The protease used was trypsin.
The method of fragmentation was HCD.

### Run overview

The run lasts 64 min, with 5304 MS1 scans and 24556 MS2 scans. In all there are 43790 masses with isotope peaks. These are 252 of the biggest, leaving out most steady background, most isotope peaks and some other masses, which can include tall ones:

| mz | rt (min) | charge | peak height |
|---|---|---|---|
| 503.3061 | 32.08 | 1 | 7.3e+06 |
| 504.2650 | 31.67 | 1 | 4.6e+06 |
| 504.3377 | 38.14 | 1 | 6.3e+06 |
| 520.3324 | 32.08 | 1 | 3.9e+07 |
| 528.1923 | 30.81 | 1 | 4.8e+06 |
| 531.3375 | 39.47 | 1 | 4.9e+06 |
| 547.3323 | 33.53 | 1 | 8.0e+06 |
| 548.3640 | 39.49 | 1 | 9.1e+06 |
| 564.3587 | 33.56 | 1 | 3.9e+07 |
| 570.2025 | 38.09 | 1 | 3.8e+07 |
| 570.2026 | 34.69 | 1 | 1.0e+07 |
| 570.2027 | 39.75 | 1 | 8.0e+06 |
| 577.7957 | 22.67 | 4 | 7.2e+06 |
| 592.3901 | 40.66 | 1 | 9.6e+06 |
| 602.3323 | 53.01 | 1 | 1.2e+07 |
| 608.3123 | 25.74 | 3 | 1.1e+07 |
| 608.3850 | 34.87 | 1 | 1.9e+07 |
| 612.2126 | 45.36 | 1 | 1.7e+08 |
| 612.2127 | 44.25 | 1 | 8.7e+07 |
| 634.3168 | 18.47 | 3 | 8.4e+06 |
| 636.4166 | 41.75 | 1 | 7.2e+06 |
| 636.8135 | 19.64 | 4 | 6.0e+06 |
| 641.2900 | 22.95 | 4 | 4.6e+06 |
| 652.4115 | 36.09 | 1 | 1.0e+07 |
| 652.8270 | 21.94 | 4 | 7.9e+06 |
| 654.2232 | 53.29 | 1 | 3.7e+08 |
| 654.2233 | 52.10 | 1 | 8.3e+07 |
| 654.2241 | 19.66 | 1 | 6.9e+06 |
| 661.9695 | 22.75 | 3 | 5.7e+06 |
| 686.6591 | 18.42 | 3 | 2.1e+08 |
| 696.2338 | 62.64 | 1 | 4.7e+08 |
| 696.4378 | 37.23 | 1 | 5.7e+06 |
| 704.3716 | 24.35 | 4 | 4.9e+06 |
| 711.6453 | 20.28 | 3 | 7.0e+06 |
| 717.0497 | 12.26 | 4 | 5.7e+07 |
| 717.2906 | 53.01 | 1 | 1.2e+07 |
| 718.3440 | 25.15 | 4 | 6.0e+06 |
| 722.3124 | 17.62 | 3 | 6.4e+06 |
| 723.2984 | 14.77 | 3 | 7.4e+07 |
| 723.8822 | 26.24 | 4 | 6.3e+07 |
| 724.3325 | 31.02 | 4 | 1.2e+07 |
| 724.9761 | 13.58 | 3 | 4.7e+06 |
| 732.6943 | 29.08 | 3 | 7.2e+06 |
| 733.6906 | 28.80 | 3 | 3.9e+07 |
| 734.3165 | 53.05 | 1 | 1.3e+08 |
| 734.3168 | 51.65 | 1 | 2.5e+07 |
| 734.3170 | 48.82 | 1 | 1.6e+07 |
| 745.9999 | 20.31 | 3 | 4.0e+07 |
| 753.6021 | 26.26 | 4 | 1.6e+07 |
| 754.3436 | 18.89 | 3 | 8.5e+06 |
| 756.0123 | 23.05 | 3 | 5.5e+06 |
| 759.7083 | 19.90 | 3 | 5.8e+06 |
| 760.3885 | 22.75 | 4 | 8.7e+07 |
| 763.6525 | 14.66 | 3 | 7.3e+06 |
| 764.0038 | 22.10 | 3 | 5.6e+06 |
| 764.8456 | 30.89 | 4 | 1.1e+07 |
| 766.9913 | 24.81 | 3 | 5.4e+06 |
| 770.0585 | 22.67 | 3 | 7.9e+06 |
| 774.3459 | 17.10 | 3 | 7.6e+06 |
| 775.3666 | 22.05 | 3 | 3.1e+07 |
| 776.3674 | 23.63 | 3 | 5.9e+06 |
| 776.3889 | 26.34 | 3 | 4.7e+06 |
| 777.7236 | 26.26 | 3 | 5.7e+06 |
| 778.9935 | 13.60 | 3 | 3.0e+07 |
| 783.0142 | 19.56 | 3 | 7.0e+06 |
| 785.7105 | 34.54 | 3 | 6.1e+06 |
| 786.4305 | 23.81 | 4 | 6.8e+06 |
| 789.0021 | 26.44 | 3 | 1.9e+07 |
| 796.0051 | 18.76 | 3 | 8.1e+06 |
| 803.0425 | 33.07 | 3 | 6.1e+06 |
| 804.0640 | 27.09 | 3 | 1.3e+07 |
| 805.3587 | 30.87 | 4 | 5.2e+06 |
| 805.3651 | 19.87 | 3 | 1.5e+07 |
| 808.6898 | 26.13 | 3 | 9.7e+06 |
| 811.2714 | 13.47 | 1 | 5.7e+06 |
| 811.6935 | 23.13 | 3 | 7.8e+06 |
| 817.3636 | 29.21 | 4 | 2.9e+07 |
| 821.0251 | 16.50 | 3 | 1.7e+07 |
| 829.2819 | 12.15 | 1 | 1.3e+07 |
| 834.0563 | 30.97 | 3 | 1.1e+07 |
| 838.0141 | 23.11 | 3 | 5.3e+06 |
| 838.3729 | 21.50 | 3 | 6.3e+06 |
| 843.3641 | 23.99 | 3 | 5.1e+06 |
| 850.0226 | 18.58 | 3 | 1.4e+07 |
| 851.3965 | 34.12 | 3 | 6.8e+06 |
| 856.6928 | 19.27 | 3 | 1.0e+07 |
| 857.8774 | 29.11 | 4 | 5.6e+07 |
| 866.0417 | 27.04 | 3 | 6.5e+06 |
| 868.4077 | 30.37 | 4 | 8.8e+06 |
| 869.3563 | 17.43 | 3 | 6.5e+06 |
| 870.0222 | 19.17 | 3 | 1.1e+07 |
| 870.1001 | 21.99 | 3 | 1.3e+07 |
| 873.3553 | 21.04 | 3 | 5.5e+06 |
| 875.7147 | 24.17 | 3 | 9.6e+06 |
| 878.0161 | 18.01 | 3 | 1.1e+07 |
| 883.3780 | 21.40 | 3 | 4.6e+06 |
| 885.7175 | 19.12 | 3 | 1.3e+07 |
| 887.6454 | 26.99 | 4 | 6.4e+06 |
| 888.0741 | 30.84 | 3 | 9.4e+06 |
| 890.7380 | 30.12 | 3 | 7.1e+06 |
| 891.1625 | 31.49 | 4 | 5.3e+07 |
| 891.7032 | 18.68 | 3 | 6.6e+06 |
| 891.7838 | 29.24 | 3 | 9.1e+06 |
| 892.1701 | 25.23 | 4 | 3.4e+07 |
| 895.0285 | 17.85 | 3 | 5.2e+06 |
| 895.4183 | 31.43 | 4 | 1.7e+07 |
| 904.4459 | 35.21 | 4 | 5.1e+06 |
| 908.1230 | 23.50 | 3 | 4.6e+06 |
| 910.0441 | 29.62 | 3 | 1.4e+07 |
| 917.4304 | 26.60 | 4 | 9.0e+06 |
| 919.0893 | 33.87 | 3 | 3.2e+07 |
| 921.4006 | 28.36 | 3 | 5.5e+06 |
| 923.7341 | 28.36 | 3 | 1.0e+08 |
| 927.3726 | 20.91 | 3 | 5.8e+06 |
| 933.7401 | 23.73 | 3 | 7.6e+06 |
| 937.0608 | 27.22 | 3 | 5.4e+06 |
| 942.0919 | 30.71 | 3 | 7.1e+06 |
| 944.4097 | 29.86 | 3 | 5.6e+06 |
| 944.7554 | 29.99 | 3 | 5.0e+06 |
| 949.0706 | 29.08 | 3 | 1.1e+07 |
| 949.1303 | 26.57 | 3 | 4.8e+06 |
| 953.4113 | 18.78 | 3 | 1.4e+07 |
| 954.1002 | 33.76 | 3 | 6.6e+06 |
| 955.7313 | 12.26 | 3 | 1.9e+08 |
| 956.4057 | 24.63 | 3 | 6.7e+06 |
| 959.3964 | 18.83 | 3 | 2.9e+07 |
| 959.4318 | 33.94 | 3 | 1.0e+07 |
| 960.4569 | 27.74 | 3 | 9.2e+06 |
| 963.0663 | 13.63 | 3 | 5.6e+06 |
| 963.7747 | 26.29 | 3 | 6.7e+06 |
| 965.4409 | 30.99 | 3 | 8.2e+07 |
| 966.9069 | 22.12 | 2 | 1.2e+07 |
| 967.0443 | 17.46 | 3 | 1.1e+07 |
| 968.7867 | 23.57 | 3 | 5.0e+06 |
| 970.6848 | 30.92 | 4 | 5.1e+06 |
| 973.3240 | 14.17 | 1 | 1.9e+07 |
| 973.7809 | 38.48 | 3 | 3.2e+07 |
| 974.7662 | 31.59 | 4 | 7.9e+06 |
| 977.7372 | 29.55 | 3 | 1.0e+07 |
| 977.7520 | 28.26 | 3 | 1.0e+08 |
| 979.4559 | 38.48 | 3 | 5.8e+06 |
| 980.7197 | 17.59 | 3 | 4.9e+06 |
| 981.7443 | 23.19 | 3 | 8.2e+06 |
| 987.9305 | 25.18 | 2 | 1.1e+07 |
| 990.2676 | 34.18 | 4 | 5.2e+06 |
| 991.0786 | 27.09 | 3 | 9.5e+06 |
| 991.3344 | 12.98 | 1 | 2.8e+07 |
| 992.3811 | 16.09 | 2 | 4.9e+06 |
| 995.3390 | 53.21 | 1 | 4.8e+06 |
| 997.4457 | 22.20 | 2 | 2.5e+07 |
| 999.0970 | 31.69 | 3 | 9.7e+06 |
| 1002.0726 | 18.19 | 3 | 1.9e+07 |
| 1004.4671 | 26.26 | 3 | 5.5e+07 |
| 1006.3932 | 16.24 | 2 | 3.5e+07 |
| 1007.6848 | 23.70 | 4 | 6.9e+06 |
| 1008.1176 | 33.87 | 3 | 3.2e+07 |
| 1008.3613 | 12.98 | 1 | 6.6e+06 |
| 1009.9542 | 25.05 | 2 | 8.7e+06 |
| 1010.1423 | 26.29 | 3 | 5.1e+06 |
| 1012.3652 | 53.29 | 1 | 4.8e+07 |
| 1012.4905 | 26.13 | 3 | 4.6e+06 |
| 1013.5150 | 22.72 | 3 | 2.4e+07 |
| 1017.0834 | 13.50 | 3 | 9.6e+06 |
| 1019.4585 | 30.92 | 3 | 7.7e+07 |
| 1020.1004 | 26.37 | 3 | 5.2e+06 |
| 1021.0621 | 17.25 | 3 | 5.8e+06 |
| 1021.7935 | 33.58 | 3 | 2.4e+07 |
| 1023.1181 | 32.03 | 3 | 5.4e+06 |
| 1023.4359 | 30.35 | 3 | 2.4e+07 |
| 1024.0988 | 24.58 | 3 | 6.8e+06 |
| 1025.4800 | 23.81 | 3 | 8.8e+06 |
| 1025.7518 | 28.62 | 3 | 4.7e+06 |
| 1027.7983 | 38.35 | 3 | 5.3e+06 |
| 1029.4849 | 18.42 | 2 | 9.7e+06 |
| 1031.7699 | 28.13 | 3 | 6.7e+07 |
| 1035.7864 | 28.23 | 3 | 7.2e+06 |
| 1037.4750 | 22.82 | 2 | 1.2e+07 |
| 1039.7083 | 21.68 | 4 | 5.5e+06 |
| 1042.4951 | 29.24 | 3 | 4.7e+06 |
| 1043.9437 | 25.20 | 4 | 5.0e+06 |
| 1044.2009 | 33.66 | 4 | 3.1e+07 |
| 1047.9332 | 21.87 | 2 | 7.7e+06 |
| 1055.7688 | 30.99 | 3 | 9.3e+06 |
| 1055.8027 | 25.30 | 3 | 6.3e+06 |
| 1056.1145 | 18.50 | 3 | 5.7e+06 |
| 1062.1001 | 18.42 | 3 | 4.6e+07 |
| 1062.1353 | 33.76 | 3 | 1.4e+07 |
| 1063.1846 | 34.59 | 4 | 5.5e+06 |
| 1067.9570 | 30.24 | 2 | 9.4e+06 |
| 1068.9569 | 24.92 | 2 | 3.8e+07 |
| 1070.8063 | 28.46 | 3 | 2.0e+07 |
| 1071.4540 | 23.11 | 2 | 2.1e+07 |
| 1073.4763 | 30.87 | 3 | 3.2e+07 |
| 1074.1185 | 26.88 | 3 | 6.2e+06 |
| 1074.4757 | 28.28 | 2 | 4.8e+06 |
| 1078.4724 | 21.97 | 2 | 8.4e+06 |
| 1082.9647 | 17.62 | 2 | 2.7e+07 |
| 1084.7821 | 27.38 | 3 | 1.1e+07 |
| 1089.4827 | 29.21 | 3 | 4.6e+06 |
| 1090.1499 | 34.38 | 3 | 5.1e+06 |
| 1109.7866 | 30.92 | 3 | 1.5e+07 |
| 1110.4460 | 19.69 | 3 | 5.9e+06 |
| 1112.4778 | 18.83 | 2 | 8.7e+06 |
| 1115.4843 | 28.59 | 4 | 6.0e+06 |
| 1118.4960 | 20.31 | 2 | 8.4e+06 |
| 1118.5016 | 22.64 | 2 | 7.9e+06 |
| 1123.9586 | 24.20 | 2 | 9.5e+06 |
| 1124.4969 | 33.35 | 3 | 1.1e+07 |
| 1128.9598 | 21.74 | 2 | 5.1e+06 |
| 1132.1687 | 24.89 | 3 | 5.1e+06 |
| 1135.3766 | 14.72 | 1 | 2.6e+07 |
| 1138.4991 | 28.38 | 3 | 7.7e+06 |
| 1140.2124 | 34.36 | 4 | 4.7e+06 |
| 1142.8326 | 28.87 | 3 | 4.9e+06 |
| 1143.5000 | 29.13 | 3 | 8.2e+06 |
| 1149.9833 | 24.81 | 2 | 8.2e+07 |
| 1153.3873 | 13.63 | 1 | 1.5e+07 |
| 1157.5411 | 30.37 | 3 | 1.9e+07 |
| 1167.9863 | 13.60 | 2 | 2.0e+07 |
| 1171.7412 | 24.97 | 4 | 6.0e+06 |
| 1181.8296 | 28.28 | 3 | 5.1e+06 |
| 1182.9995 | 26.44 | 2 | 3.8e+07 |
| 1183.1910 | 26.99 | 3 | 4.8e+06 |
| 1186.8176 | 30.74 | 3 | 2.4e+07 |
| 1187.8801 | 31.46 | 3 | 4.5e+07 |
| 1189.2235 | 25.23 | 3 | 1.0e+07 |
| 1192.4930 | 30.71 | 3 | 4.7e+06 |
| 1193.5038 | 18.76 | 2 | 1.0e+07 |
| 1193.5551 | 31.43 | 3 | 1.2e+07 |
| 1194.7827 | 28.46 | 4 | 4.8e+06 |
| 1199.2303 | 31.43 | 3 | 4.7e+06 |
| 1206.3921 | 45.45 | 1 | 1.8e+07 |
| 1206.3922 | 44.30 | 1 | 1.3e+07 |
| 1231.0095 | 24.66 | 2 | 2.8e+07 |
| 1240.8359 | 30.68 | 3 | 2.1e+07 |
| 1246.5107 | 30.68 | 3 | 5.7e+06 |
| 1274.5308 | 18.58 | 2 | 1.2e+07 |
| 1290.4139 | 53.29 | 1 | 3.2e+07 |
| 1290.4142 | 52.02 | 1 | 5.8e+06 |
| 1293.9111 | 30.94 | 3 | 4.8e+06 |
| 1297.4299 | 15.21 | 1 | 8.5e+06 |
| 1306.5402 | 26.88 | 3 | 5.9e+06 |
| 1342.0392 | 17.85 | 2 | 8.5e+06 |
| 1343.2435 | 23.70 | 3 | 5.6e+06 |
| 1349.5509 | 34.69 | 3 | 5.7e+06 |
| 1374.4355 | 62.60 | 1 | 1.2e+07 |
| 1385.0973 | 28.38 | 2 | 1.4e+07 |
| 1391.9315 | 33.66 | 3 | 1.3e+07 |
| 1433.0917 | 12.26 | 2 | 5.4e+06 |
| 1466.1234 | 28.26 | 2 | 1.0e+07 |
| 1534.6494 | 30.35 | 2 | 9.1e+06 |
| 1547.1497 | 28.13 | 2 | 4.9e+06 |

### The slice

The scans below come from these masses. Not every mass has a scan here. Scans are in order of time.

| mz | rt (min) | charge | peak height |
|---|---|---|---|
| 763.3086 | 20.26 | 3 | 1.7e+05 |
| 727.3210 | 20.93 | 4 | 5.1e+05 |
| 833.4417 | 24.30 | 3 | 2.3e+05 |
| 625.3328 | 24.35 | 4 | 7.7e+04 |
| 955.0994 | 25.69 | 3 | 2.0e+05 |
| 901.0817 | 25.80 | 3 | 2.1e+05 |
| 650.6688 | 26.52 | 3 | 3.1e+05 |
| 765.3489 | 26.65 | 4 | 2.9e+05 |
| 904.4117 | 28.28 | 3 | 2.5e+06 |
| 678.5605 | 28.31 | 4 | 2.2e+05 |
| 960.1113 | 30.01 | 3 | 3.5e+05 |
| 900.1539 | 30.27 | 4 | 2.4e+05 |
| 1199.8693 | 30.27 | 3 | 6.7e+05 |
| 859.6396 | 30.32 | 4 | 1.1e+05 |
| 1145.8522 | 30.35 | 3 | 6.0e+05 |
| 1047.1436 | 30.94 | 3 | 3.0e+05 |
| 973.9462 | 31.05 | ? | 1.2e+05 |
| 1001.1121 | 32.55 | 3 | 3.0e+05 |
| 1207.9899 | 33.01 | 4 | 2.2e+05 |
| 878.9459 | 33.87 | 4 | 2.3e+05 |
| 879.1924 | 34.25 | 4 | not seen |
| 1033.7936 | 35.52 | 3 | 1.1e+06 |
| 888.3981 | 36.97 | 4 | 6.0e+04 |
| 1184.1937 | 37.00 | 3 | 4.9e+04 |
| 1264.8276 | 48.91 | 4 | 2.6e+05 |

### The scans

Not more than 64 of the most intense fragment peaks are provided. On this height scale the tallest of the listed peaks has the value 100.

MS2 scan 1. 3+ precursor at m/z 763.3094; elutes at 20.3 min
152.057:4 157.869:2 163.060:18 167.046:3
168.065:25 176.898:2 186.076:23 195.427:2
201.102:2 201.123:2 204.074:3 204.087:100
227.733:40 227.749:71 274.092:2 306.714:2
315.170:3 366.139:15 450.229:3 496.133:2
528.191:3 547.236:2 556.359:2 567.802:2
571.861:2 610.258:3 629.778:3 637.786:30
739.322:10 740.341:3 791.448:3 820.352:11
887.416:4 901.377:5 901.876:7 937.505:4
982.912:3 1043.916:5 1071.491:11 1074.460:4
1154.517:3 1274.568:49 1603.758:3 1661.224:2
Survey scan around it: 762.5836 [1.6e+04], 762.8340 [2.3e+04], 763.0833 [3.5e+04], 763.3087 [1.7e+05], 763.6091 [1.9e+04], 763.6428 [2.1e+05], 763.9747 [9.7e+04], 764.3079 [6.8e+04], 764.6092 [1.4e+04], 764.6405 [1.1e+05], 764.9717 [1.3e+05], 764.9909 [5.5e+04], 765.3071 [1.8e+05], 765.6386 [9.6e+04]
Identified fragments: ox HexNAc (204.087), Y1 (1274.568), Y1++ (637.786), ox HexNAc-2H2O (168.065), ox HexNAc-H2O (186.076), ox HexHexNAc (366.139), Y0 (1071.491), Y3++ (820.352), Y2++ (739.322), Y4++ 13C (901.876), Y4++ (901.377), ox Hex2HexNAc (528.191), y5 (610.258), y4 (450.229), b2 (201.123), Y3+++ (547.236)
Top hit: VTFN(HexNAc2Hex5)C(cam)STSR
Certainty: 0.90

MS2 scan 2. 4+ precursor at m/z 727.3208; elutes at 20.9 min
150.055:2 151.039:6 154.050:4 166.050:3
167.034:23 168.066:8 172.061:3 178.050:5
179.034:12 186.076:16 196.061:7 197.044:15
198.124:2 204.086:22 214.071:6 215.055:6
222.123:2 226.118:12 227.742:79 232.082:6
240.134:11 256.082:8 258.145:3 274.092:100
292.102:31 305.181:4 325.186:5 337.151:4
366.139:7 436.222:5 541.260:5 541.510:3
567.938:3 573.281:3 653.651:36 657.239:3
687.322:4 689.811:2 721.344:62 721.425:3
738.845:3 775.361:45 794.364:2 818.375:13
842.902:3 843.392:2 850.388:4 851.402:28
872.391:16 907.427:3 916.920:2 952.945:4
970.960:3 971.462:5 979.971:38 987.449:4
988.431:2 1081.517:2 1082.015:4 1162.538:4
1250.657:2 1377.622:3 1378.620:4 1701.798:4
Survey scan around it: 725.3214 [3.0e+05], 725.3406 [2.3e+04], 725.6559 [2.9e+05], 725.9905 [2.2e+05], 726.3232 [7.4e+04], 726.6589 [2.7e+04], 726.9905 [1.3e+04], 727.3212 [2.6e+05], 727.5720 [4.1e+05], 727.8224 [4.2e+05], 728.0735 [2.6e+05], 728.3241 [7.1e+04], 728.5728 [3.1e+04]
Identified fragments: ox NeuAc-H2O (274.092), Y1+++ (721.344), Y0++ (979.971), Y0+++ (653.651), ox NeuAc (292.102), y15++ (851.402), ox HexNAc (204.086), ox HexNAc-H2O (186.076), internal PQ (226.118), b2-H2O (240.134), ox HexNAc-2H2O (168.066), ox HexHexNAc (366.139), Y1++++ (541.260), internal PQV (325.186), y4 (436.222), y3 (305.181), Y1++ 13C (1082.015), y8 (987.449), y6 (687.322), y12 13C (1378.620), y7 (850.388), y15 (1701.798), y5 (573.281), b2 (258.145), Y1++++ 13C (541.510), y15+++ (567.938), y12 (1377.622), ox HexHexNAcNeuAc (657.239), y13++ (738.845), Y1++ (1081.517), internal PQ-CO (198.124), y14-NH3++ (794.364)
Top hit: KEPQVSTTTHYNHMGTK and O-linked sugar of composition HexNAc1Hex1NeuAc2 (+947.323 Da), position not fixed by the fragments
Certainty: 0.90

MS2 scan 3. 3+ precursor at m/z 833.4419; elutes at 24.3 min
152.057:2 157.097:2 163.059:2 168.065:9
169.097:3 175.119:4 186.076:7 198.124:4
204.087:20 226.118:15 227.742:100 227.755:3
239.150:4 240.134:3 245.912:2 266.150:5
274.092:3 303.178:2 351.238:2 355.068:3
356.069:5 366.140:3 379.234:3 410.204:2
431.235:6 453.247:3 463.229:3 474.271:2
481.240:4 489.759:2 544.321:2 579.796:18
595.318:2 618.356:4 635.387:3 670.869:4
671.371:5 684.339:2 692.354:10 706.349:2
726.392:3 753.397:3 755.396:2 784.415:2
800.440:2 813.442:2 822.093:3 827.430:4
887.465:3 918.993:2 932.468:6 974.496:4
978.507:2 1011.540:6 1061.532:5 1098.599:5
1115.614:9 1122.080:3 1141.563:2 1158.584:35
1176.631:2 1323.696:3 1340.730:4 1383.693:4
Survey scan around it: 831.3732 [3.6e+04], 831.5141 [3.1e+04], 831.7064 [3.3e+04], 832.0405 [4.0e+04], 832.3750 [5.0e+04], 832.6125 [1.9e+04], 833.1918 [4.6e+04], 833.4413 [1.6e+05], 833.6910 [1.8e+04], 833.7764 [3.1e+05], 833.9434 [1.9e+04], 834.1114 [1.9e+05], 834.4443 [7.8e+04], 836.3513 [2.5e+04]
Identified fragments: y10 (1158.584), y10++ (579.796), internal PAG (226.118), y12++ (692.354), b12 (1115.614), y18++ (932.468), y3 (431.235), b12-NH3 (1098.599), b14++ 13C (671.371), y9 (1061.532), internal PAP (266.150), y12 (1383.693), p-H2O+++ (827.430), b14++ (670.869), y1 (175.119), b6-NH3 (618.356), internal PPAGSA (481.240), y8 (974.496), b14 (1340.730), b2-H2O (239.150), b3-NH3++ (169.097), b2-NH3 (240.134), internal PAPL (379.234), b14-NH3 (1323.696), y7 (887.465), b6 (635.387), y10-NH3 (1141.563), y2 (303.178), y6 (800.440), y4 (544.321), y23-H2O++ (1176.631), internal PQPS (410.204)
Top hit: QKPAPLPPAGSAPQPSSSQQIQQR
Certainty: 0.90

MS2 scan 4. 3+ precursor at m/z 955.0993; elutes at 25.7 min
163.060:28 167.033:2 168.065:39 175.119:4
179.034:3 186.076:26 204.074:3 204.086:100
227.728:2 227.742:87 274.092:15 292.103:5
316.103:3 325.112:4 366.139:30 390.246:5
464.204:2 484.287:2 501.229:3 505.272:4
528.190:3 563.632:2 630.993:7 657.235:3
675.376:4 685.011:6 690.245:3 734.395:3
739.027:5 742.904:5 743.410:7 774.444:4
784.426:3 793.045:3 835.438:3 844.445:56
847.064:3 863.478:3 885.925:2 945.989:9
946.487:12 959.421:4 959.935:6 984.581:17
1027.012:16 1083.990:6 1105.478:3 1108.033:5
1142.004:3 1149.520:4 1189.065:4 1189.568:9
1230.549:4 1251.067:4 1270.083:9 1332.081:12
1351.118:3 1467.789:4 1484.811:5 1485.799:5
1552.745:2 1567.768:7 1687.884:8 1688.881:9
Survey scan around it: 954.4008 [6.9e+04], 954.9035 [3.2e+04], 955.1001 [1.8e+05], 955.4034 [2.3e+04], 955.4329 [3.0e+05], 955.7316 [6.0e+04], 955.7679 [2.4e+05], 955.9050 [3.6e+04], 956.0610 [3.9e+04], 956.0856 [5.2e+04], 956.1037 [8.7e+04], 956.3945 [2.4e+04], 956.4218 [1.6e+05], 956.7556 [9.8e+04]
Identified fragments: ox HexNAc (204.086), Y1++ (844.445), ox HexNAc-2H2O (168.065), ox HexHexNAc (366.139), ox HexNAc-H2O (186.076), y9 (984.581), Y3++ (1027.012), Y2++ 13C (946.487), Y5++ 13C (1189.568), Y1 13C (1688.881), Y2++ (945.989), Y1 (1687.884), Y2+++ (630.993), Y0++ 13C (743.410), Y3+++ (685.011), y3 (390.246), Y0++ (742.904), Y4+++ (739.027), Y0 (1484.811), Y4++ (1108.033), Y5++ (1189.065), y6 (675.376), y1 (175.119), y7 (774.444), y4 (505.272), ox Hex2HexNAc (528.190), Y5+++ (793.045), b5 (501.229)
Top hit: LNGTDPIVAVDSKR, glycosylated (about 1378 Da of glycan, composition uncertain)
Certainty: 0.90

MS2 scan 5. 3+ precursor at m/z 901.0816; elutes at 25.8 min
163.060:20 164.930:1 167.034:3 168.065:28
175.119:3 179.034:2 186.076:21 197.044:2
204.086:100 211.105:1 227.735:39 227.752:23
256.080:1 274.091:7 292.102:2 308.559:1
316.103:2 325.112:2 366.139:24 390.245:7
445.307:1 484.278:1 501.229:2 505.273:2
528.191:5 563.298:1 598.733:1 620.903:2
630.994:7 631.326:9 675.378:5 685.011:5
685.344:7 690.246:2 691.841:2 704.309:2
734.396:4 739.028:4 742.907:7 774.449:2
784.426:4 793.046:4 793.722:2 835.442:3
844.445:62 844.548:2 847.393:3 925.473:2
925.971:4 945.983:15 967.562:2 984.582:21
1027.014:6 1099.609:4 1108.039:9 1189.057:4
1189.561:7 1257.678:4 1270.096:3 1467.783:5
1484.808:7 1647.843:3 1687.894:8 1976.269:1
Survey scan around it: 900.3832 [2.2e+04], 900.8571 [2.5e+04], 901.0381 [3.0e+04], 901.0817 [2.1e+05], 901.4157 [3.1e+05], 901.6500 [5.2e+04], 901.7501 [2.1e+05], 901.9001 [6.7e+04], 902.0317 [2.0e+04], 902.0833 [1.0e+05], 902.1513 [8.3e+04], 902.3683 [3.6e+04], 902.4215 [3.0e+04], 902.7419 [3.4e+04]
Identified fragments: ox HexNAc (204.086), Y1++ (844.445), ox HexNAc-2H2O (168.065), ox HexHexNAc (366.139), ox HexNAc-H2O (186.076), y9 (984.582), Y2++ (945.983), Y2+++ 13C (631.326), Y4++ (1108.039), Y1 (1687.894), Y3+++ 13C (685.344), y3 (390.245), Y0 (1484.808), Y5++ 13C (1189.561), Y2+++ (630.994), Y0++ (742.907), Y3++ (1027.014), Y3+++ (685.011), ox Hex2HexNAc (528.191), y6 (675.378), Y5++ (1189.057), Y4+++ (739.028), y12 (1257.678), y10 (1099.609), Y5+++ (793.046), y1 (175.119), y4 (505.273), y7 (774.449), b5 (501.229), y9-NH3 (967.562), y9-NH3++ (484.278), b2-NH3 (211.105), Y1+++ (563.298)
Top hit: LNGTDPIVAVDSKR, glycosylated (about 1216 Da of glycan, composition uncertain)
Certainty: 0.90

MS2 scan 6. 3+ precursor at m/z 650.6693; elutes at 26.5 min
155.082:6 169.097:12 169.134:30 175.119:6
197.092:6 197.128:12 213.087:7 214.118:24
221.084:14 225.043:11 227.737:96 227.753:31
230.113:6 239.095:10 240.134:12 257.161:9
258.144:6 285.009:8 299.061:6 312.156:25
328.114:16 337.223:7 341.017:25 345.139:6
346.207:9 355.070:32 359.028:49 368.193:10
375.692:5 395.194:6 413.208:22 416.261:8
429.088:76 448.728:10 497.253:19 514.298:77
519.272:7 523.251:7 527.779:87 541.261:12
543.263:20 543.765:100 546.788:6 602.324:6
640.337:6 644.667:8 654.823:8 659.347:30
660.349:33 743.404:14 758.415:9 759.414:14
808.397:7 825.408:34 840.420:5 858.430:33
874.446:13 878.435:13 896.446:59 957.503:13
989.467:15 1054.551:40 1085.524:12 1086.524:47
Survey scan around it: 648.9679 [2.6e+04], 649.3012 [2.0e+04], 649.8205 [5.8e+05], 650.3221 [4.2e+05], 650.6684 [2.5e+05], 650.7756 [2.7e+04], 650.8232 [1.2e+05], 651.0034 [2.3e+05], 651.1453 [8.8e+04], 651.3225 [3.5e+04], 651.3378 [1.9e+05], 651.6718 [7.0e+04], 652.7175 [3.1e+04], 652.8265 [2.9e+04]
Identified fragments: y10++ (527.779), y5 (514.298), b10 (896.446), y10 (1054.551), b9 (825.408), y8 (858.430), internal PVD (312.156), y7 (743.404), y9 (957.503), b10-H2O (878.435), internal PVDTQ (541.261), internal PAA (240.134), internal QPAA (368.193), y2-H2O (257.161), y3 (346.207), p-H2O+++ (644.667), y2-NH3 (258.144), internal DTQ (345.139), y8-H2O (840.420)
Top hit: TPGPLSSQGAPVDTQPAAQK
Certainty: 0.90
Another precursor seems to contribute: VNPDDVGGEALGR, 2+, precursor 649.82. Ions: y1 (175.119), b2 (214.118), y4 (416.261), y6 (602.324), y7 (659.347), y8 (758.415), y11 (1085.524)

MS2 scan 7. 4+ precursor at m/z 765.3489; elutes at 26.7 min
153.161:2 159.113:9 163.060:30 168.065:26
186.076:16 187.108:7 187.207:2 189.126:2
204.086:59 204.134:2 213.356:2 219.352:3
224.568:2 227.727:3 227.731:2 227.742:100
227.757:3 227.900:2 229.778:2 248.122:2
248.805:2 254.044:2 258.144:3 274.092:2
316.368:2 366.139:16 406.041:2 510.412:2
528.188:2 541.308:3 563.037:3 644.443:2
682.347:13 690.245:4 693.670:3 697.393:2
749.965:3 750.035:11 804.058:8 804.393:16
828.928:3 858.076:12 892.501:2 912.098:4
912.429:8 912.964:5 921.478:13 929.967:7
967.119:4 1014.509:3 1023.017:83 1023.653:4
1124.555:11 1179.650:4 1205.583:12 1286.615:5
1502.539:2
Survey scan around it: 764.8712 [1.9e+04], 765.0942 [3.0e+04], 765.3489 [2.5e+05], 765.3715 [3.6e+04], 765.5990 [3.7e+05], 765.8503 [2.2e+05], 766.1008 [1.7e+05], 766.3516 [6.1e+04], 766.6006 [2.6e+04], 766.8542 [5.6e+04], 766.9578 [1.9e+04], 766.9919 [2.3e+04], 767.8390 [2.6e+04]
Identified fragments: Y1++ (1023.017), ox HexNAc (204.086), ox HexNAc-2H2O (168.065), ox HexNAc-H2O (186.076), Y3+++ 13C (804.393), ox HexHexNAc (366.139), Y0++ (921.478), Y1+++ (682.347), Y3++ (1205.583), Y4+++ (858.076), Y2+++ (750.035), Y2++ (1124.555), y3++ (159.113), Y5+++ 13C (912.429), Y3+++ (804.058), b2 (187.108), Y4++ (1286.615), y11 (1179.650), Y5+++ (912.098), y5 (541.308), b3 (258.144), y2 (204.134), ox Hex2HexNAc (528.188), y8 (892.501)
Top hit: SVAQN(HexNAc2Hex5)YSSITHLHSIGK
Certainty: 0.90

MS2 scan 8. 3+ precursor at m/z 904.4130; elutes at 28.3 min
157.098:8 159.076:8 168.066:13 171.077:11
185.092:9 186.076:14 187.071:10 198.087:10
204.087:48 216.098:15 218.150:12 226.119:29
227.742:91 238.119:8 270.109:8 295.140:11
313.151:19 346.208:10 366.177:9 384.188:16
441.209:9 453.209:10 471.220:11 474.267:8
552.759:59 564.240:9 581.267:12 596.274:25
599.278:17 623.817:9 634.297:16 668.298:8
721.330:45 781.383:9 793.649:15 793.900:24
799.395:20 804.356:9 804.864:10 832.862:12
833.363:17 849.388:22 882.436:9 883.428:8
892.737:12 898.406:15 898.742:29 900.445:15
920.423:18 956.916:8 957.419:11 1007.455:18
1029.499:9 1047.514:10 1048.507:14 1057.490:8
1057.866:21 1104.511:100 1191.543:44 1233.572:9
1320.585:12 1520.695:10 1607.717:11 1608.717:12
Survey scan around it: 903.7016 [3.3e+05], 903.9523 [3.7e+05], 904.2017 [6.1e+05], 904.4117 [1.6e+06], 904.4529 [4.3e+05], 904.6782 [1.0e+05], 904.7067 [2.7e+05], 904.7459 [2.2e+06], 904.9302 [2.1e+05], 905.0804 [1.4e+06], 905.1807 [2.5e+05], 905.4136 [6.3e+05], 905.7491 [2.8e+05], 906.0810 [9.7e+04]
Identified fragments: y10++ (552.759), y6 (721.330), y11 (1191.543), p-NH3+++ (898.742), internal PQ (226.119), y11++ (596.274), y7 (849.388), b8 (799.395), b3 (313.151), y8 (920.423), y9 (1007.455), b6 (599.278), y16++ 13C (833.363), y5 (634.297), internal PQSA (384.188), b9 (900.445), p-H2O+++ (898.406), b2 (216.098), y16++ (832.862), b16 13C (1608.717), y12 (1320.585), y2 (218.150), b6-H2O (581.267), b16 (1607.717), y18++ 13C (957.419), internal PQSAS (471.220), b3-H2O (295.140), b10 (1047.514), y15++ 13C (804.864), y3 (346.208), b15 (1520.695), internal GE (187.071), b2-H2O (198.087), b8-H2O (781.383), b9-H2O (882.436), b10-H2O (1029.499), internal SP (185.092), b12 (1233.572), b4 (441.209), y15++ (804.356), y4 (474.267), internal SP-CO (157.098), internal SA (159.076), y18++ (956.916), b7-H2O (668.298)
Top hit: QSPQSASLTFGEGTESPSAQSC(cam)QQAK
Certainty: 0.99

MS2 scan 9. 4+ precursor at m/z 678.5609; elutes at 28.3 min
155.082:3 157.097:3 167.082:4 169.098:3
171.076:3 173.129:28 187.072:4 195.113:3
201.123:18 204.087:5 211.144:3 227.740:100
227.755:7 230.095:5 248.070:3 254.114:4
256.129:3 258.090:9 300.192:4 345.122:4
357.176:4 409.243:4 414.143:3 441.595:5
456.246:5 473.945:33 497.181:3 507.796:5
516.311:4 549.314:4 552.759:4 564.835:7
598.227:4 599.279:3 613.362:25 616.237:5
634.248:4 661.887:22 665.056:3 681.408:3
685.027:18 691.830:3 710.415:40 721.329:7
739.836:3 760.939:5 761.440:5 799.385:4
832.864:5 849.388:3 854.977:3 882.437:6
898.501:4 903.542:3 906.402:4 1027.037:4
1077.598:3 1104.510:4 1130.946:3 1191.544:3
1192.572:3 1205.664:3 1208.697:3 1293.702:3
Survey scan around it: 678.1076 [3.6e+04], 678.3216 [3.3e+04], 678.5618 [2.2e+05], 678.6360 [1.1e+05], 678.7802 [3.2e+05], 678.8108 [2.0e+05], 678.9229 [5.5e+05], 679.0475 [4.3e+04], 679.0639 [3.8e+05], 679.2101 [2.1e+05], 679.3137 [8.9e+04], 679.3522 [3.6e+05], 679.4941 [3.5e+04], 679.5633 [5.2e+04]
The same neutral mass as scan 8, in a different charge state and at about the same time. Recurring here: scan 8's b6, y6, y7, y10++, y11 and y16++.
Identified fragments: y2-NH3 (201.123), y6 (721.329), b9-H2O (882.437), y16++ (832.864), y10++ (552.759), y17++ (906.402), y14++ (739.836), b6 (599.279), y11 (1191.544), y7 (849.388)
Top hit: QSPQSASLTFGEGTESPSAQSC(cam)QQAK
Certainty: 0.90

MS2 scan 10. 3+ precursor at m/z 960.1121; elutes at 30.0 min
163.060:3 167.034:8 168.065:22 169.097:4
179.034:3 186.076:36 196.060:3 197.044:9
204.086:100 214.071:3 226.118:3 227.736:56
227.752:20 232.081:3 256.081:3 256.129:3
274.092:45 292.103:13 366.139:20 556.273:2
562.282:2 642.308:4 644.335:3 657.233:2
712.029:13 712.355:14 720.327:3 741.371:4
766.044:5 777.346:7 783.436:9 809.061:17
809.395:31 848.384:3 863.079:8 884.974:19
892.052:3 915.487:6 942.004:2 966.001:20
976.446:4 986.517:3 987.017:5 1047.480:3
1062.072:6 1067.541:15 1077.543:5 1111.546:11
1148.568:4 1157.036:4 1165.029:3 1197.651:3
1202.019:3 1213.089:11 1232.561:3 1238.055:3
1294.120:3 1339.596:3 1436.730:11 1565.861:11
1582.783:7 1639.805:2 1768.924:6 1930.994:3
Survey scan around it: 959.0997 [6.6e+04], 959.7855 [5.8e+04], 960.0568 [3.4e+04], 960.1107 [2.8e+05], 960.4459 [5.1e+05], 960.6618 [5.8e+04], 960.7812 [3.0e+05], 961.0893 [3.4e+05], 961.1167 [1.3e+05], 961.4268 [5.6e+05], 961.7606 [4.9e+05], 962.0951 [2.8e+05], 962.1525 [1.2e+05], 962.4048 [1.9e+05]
Identified fragments: none made
Top hit: none found

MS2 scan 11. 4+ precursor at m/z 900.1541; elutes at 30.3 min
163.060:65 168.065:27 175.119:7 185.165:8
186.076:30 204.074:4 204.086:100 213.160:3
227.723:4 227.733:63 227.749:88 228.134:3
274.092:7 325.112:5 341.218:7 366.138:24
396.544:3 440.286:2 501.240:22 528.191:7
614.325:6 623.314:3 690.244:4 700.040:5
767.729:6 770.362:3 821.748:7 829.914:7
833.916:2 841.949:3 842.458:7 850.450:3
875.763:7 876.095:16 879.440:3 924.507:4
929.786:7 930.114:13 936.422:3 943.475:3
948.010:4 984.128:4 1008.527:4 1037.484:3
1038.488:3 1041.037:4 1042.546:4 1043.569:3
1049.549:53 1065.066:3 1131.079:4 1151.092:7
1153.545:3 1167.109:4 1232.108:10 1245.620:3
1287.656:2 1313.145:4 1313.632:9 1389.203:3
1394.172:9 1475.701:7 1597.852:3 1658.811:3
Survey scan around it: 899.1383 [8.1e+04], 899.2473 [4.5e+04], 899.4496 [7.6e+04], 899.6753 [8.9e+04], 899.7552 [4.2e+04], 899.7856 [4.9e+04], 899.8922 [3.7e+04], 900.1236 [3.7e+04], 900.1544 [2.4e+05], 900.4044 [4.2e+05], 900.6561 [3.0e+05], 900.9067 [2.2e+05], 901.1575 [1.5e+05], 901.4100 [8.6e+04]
Identified fragments: ox HexNAc (204.086), Y1++ (1049.549), ox HexNAc-H2O (186.076), ox HexNAc-2H2O (168.065), ox HexHexNAc (366.138), y4 (501.240), Y4+++ 13C (876.095), Y5+++ 13C (930.114), Y3++ (1232.108), Y5++ (1394.172), a2 (185.165), b3 (341.218), ox Hex2HexNAc (528.191), Y3+++ (821.748), Y4+++ (875.763), y1 (175.119), Y5+++ (929.786), Y2++ (1151.092), y5 (614.325), Y2+++ (767.729), Y1+++ (700.040), y9 (1008.527), Y4++ (1313.145), Y0++ (948.010), y7 (850.450), b2 (213.160), internal VQ (228.134), b4 (440.286)
Top hit: LVQVGIYN(HexNAc2Hex8)GTHVIPNDR
Certainty: 0.90

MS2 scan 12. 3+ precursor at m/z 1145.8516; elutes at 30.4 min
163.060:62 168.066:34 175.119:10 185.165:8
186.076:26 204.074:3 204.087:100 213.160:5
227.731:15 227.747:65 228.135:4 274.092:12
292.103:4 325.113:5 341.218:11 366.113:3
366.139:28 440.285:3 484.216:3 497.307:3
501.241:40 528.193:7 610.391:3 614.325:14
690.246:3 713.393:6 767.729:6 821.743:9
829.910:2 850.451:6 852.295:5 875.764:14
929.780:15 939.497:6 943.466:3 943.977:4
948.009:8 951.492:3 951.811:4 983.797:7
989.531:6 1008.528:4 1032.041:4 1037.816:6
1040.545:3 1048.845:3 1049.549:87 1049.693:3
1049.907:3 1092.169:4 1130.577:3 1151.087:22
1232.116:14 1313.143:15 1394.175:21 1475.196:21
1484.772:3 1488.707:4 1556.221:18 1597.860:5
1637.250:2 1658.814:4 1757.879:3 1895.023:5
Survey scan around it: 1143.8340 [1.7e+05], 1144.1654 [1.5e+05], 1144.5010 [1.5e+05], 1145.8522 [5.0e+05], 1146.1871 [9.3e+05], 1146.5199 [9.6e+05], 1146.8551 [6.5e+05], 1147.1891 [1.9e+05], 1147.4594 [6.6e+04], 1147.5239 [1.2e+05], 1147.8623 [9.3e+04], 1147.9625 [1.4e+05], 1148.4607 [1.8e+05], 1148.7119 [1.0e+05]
Identified fragments: ox HexNAc (204.087), Y1++ (1049.549), y4 (501.241), ox HexNAc-2H2O (168.066), ox HexHexNAc (366.139), ox HexNAc-H2O (186.076), Y2++ (1151.087), Y5++ (1394.175), Y5+++ (929.780), Y4++ (1313.143), Y3++ (1232.116), y5 (614.325), Y4+++ (875.764), b3 (341.218), y1 (175.119), Y3+++ (821.743), Y0++ (948.009), a2 (185.165), ox Hex2HexNAc (528.193), y7 (850.451), y6 (713.393), Y2+++ (767.729), Y0 (1895.023), b2 (213.160), internal VQ (228.135), y9 (1008.528), y4-NH3 (484.216), y8 (951.492), b4 (440.285), b5 (497.307), b6 (610.391)
Top hit: LVQVGIYNGTHVIPNDR, glycosylated (about 1541 Da of glycan, composition uncertain)
Certainty: 0.90

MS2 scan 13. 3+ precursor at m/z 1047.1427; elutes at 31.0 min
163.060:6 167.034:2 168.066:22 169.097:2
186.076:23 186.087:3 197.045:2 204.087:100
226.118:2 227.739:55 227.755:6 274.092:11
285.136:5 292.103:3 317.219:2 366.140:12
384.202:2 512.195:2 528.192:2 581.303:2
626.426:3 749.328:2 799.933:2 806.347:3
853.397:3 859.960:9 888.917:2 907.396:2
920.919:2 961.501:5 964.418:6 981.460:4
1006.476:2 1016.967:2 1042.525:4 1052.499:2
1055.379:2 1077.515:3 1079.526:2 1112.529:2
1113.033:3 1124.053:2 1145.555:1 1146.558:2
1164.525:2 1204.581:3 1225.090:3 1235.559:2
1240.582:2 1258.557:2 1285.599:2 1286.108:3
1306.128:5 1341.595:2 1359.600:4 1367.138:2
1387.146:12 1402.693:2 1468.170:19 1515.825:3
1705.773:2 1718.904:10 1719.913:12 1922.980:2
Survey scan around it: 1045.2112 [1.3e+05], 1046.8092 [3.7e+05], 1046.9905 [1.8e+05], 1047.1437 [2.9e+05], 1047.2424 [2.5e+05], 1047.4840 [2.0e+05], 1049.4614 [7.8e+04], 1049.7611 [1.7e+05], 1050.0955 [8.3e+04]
Identified fragments: ox HexNAc (204.087), ox HexNAc-H2O (186.076), ox HexNAc-2H2O (168.066), Y1 13C (1719.913), ox HexHexNAc (366.140), Y1 (1718.904), Y1++ (859.960), b2 (285.136), Y2++ (961.501), Y3++ (1042.525), y6 (626.426), Y5++ (1204.581), Y0 (1515.825), ox Hex2HexNAc (528.192), y3 (317.219), internal QP (226.118), b3 (384.202)
Top hit: FHVNYTQPLVAVK with an N-glycan of about 1623 Da, composition not settled, taking the precursor as the M+1 isotope peak
Certainty: 0.90

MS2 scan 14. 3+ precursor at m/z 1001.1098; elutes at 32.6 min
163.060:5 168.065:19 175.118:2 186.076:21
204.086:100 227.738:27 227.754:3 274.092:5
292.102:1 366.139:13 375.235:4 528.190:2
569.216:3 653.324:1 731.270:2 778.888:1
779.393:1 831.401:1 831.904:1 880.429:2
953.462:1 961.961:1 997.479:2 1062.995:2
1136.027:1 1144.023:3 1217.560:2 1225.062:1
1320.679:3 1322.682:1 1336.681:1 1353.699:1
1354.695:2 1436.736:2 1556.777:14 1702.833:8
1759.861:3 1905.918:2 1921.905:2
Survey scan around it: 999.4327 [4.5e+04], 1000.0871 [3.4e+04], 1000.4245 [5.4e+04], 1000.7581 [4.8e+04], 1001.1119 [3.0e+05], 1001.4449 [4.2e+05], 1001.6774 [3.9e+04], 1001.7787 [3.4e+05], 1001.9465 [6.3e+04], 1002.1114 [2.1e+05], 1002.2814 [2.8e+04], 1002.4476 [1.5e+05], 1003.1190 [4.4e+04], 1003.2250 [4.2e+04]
Identified fragments: ox HexNAc (204.086), ox HexNAc-H2O (186.076), ox HexNAc-2H2O (168.065), Y1 (1556.777), ox HexHexNAc (366.139), Y1+Fuc (1702.833), y3 (375.235), Y2 (1759.861), Y2++ (880.429), ox Hex2HexNAc (528.190), Y2+Fuc (1905.918), y1 (175.118), Y3 (1921.905), Y0 13C (1354.695), Y0 (1353.699), y5 (653.324), Y1++ 13C (779.393), Y1++ (778.888), Y2+Fuc++ (953.462)
Top hit: TNTSALLYDSLR, glycosylated (about 1648 Da of glycan, composition uncertain)
Certainty: 0.90

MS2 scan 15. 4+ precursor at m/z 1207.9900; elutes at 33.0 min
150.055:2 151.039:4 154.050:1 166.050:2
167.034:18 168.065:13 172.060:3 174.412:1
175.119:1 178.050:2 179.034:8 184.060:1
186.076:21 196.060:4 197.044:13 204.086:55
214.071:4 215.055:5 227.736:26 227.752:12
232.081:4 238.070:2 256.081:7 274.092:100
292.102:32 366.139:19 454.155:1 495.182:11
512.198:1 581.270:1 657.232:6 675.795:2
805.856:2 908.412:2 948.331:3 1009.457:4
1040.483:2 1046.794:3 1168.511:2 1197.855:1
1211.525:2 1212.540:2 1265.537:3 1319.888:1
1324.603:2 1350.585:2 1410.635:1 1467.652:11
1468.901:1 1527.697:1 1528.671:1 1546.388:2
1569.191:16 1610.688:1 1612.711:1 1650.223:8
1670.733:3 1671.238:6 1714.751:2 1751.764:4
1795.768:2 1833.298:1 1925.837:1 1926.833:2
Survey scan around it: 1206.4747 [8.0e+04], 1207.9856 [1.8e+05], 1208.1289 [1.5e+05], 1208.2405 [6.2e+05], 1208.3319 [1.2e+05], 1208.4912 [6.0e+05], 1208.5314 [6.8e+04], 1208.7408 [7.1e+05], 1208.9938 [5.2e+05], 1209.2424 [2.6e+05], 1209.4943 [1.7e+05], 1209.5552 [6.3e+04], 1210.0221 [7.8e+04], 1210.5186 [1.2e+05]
Identified fragments: none made
Top hit: none found

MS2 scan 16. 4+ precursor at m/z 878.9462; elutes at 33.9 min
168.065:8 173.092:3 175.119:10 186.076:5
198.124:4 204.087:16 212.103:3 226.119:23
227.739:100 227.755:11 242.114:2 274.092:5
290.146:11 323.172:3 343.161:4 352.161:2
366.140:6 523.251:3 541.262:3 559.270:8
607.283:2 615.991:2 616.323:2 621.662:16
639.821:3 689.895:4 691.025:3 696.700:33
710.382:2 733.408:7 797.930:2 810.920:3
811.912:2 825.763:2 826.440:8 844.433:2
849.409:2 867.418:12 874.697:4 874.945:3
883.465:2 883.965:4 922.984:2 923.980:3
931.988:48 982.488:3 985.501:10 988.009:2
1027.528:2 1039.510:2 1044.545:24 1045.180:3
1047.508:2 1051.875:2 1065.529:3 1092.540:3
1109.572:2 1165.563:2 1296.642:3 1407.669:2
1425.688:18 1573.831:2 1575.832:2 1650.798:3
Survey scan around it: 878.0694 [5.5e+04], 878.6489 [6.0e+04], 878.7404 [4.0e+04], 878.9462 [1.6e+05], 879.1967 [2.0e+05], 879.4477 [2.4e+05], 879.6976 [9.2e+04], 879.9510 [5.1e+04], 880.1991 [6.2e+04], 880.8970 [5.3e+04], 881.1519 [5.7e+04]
Identified fragments: y17++ (931.988), y19+++ (696.700), y19++ (1044.545), internal PQ (226.119), b15 (1425.688), y17+++ (621.662), y2 (290.146), y1 (175.119), y28+++ (985.501), y15++ (826.440), b6 (559.270), y13++ (733.408), b4-H2O (343.161), y16++ 13C (883.965), y12++ (689.895), internal PQ-CO (198.124), p-NH3++++ (874.697), b6-H2O (541.262), b10 (982.488), y16-NH3++ (874.945), b14 (1296.642), b2 (173.092), internal PN (212.103), b17 (1650.798), internal PPQ (323.172), y24+++ (844.433), y17-H2O++ (922.984), b15-H2O (1407.669), y16++ (883.465), b11 (1039.510), y14++ (797.930), b3-H2O (242.114)
Top hit: TASTPTPPQTGGSLEPQPNGESPQVAVIIRPDDR
Certainty: 0.90

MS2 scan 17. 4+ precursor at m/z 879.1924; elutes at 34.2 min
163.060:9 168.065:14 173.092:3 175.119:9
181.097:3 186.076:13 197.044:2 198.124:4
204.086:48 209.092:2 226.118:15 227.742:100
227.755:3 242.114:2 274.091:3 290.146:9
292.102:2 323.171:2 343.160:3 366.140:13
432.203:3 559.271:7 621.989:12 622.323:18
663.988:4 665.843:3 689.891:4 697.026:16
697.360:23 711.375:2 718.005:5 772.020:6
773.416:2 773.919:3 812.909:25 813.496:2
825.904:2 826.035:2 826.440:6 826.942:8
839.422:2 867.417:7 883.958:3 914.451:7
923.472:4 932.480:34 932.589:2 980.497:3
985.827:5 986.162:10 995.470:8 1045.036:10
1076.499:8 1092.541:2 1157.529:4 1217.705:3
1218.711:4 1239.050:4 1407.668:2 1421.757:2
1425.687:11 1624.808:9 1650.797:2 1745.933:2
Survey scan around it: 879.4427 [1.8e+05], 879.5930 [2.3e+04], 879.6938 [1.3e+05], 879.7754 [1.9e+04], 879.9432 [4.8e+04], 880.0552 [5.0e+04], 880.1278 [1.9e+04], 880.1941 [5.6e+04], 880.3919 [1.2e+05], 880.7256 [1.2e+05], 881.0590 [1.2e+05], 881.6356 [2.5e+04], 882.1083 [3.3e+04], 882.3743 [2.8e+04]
Relative to scan 16, this peptide measures about 0.98 Da heavier. Shared peaks include that scan's b2, b6, b15, b17, y1, y2, y12++ and y15++. Shifted by that mass, divided by the ion's charge: scan 16's y16++ to 883.958, y17++ to 932.480, y17+++ to 621.989, y19++ to 1045.036, y19+++ to 697.026.
Identified fragments: y17++ (932.480), y19+++ 13C (697.360), internal PTPPQT (622.323), y19+++ (697.026), y17+++ (621.989), b15 (1425.687), y19++ (1045.036), y28+++ 13C (986.162), y2 (290.146), y1 (175.119), y15++ 13C (826.942), b6 (559.271), y15++ (826.440), y28+++ (985.827), y12++ (689.891), y17-H2O++ (923.472), y16++ (883.958), b4-H2O (343.160), b2 (173.092), b17 (1650.797), internal PPQ (323.171), b15-H2O (1407.668), b3-H2O (242.114)
Top hit: TASTPTPPQTGGSLEPQPN(deam)GESPQVAVIIRPDDR
Certainty: 0.85

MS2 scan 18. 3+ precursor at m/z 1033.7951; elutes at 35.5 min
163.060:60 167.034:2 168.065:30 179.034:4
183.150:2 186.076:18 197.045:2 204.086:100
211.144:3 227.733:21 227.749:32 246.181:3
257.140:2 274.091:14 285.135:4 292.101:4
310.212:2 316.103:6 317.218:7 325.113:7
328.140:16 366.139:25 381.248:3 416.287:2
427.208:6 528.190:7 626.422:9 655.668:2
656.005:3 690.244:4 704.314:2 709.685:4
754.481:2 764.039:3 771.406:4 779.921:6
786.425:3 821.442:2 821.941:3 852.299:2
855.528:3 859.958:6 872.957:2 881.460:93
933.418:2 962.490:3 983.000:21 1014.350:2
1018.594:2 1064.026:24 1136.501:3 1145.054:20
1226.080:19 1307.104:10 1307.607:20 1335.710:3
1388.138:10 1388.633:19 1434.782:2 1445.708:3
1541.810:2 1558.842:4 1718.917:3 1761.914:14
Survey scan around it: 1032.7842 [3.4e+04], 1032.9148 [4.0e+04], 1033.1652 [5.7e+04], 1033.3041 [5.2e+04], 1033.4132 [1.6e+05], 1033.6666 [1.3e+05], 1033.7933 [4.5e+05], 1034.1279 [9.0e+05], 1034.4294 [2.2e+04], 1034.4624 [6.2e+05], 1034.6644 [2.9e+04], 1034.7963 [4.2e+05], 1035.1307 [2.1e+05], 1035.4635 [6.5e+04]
Identified fragments: none made
Top hit: unassigned

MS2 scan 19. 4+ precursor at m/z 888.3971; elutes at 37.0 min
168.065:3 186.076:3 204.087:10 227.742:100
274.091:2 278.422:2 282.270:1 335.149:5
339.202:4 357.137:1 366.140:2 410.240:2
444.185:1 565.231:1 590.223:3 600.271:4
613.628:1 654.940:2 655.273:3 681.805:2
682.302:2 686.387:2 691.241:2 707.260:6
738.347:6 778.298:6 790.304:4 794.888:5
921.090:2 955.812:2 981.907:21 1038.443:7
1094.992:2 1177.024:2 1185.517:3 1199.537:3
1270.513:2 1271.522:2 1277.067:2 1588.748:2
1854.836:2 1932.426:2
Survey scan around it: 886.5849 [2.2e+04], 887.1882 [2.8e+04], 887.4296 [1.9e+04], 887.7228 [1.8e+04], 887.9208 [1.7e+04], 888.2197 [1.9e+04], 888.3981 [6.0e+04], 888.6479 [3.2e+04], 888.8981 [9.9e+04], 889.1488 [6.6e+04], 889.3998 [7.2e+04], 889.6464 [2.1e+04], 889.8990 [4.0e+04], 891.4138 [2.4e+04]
Identified fragments: y17++ (981.907), y18++ (1038.443), y5 (707.260), y6 (778.298), y2 (335.149), b7 (790.304), internal PIQ (339.202), b11 (1199.537), b5 (590.223), y17+++ 13C (655.273), y19++ (1094.992), y10 13C (1271.522), y10 (1270.513), internal PIQA (410.240), y17+++ (654.940), internal PIQAYI (686.387), y24+++ (921.090)
Top hit: NSEC(cam)VAEPIQAYIIPSGDAHQSEYIAPC(cam)DC(cam)R
Certainty: 0.90

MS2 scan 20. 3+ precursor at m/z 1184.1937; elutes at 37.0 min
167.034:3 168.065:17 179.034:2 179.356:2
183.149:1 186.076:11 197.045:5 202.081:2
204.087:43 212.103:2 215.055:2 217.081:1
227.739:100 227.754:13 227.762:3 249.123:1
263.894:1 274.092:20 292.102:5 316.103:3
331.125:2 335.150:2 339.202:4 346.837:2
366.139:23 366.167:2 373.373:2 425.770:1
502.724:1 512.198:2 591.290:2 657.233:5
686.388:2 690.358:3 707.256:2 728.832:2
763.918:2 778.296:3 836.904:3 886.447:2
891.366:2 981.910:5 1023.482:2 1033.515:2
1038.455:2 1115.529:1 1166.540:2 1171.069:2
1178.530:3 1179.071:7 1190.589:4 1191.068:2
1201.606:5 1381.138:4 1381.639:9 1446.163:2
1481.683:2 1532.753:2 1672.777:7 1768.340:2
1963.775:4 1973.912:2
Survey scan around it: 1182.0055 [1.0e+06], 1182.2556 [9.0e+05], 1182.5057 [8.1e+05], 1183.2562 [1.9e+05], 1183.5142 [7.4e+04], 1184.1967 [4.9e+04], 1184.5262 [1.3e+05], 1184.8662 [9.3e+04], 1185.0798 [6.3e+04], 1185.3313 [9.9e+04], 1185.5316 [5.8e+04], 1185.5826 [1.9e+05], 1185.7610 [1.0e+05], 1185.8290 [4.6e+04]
Same neutral mass as scan 19, at another charge and at about the same time. Shared peaks include that scan's y2, y5, y6, y17++ and y18++.
Identified fragments: y24++ 13C (1381.639), y17++ (981.910), y24++ (1381.138), y6 (778.296), p-NH3+++ (1178.530), y18++ (1038.455), y2 (335.150), b2 (202.081), b3 (331.125), y7 (891.366), y5 (707.256), y3-NH3++ (217.081)
Top hit: NSEC(cam)VAEPIQAYIIPSGDAHQSEYIAPC(cam)DC(cam)R
Certainty: 0.90

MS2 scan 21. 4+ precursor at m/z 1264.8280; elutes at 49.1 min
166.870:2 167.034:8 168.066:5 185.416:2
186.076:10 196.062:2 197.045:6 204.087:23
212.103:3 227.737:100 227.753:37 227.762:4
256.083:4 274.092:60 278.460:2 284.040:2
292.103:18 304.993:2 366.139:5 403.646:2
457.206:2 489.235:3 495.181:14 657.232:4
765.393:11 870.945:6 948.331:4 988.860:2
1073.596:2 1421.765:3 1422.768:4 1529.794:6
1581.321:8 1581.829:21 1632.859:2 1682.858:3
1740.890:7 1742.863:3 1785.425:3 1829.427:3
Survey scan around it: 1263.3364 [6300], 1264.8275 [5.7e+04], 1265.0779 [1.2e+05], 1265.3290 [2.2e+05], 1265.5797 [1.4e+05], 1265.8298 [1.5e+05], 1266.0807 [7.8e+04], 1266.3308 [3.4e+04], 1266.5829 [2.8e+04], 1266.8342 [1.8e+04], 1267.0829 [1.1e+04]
Identified fragments: none made
Top hit: no peptide assigned

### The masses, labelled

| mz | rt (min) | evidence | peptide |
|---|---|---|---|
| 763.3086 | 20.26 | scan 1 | VTFN(HexNAc2Hex5)C(cam)STSR |
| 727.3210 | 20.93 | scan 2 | KEPQVSTTTHYNHMGTK with O-linked sugar of composition HexNAc1Hex1NeuAc2 (+947.323 Da); the site is not settled |
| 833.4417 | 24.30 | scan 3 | QKPAPLPPAGSAPQPSSSQQIQQR |
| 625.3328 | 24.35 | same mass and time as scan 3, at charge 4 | QKPAPLPPAGSAPQPSSSQQIQQR |
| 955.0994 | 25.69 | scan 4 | LNGTDPIVAVDSKR carrying about 1378 Da of N-glycan of unsettled composition |
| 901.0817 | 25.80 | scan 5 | LNGTDPIVAVDSKR carrying about 1216 Da of N-glycan of unsettled composition |
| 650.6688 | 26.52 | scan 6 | TPGPLSSQGAPVDTQPAAQK |
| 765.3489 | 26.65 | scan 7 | SVAQN(HexNAc2Hex5)YSSITHLHSIGK |
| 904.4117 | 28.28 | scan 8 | QSPQSASLTFGEGTESPSAQSC(cam)QQAK |
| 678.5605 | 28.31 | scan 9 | QSPQSASLTFGEGTESPSAQSC(cam)QQAK |
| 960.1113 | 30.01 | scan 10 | no label |
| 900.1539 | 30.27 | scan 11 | LVQVGIYN(HexNAc2Hex8)GTHVIPNDR |
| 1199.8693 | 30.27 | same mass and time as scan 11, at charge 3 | LVQVGIYN(HexNAc2Hex8)GTHVIPNDR |
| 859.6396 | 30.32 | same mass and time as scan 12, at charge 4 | LVQVGIYNGTHVIPNDR carrying about 1541 Da of N-glycan of unsettled composition |
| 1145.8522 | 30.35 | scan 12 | LVQVGIYNGTHVIPNDR carrying about 1541 Da of N-glycan of unsettled composition |
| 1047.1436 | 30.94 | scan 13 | FHVNYTQPLVAVK with an N-glycan of about 1623 Da, composition not settled, taking the precursor as the M+1 isotope peak |
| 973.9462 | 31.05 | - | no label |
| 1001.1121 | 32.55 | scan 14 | TNTSALLYDSLR, glycosylated (about 1648 Da of glycan, composition uncertain) |
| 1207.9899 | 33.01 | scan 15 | no label |
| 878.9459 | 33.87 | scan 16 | TASTPTPPQTGGSLEPQPNGESPQVAVIIRPDDR |
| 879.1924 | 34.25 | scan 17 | TASTPTPPQTGGSLEPQPN(deam)GESPQVAVIIRPDDR |
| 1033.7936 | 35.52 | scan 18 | no label |
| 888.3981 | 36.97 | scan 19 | NSEC(cam)VAEPIQAYIIPSGDAHQSEYIAPC(cam)DC(cam)R |
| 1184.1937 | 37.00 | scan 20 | NSEC(cam)VAEPIQAYIIPSGDAHQSEYIAPC(cam)DC(cam)R |
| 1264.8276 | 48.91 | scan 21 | no label |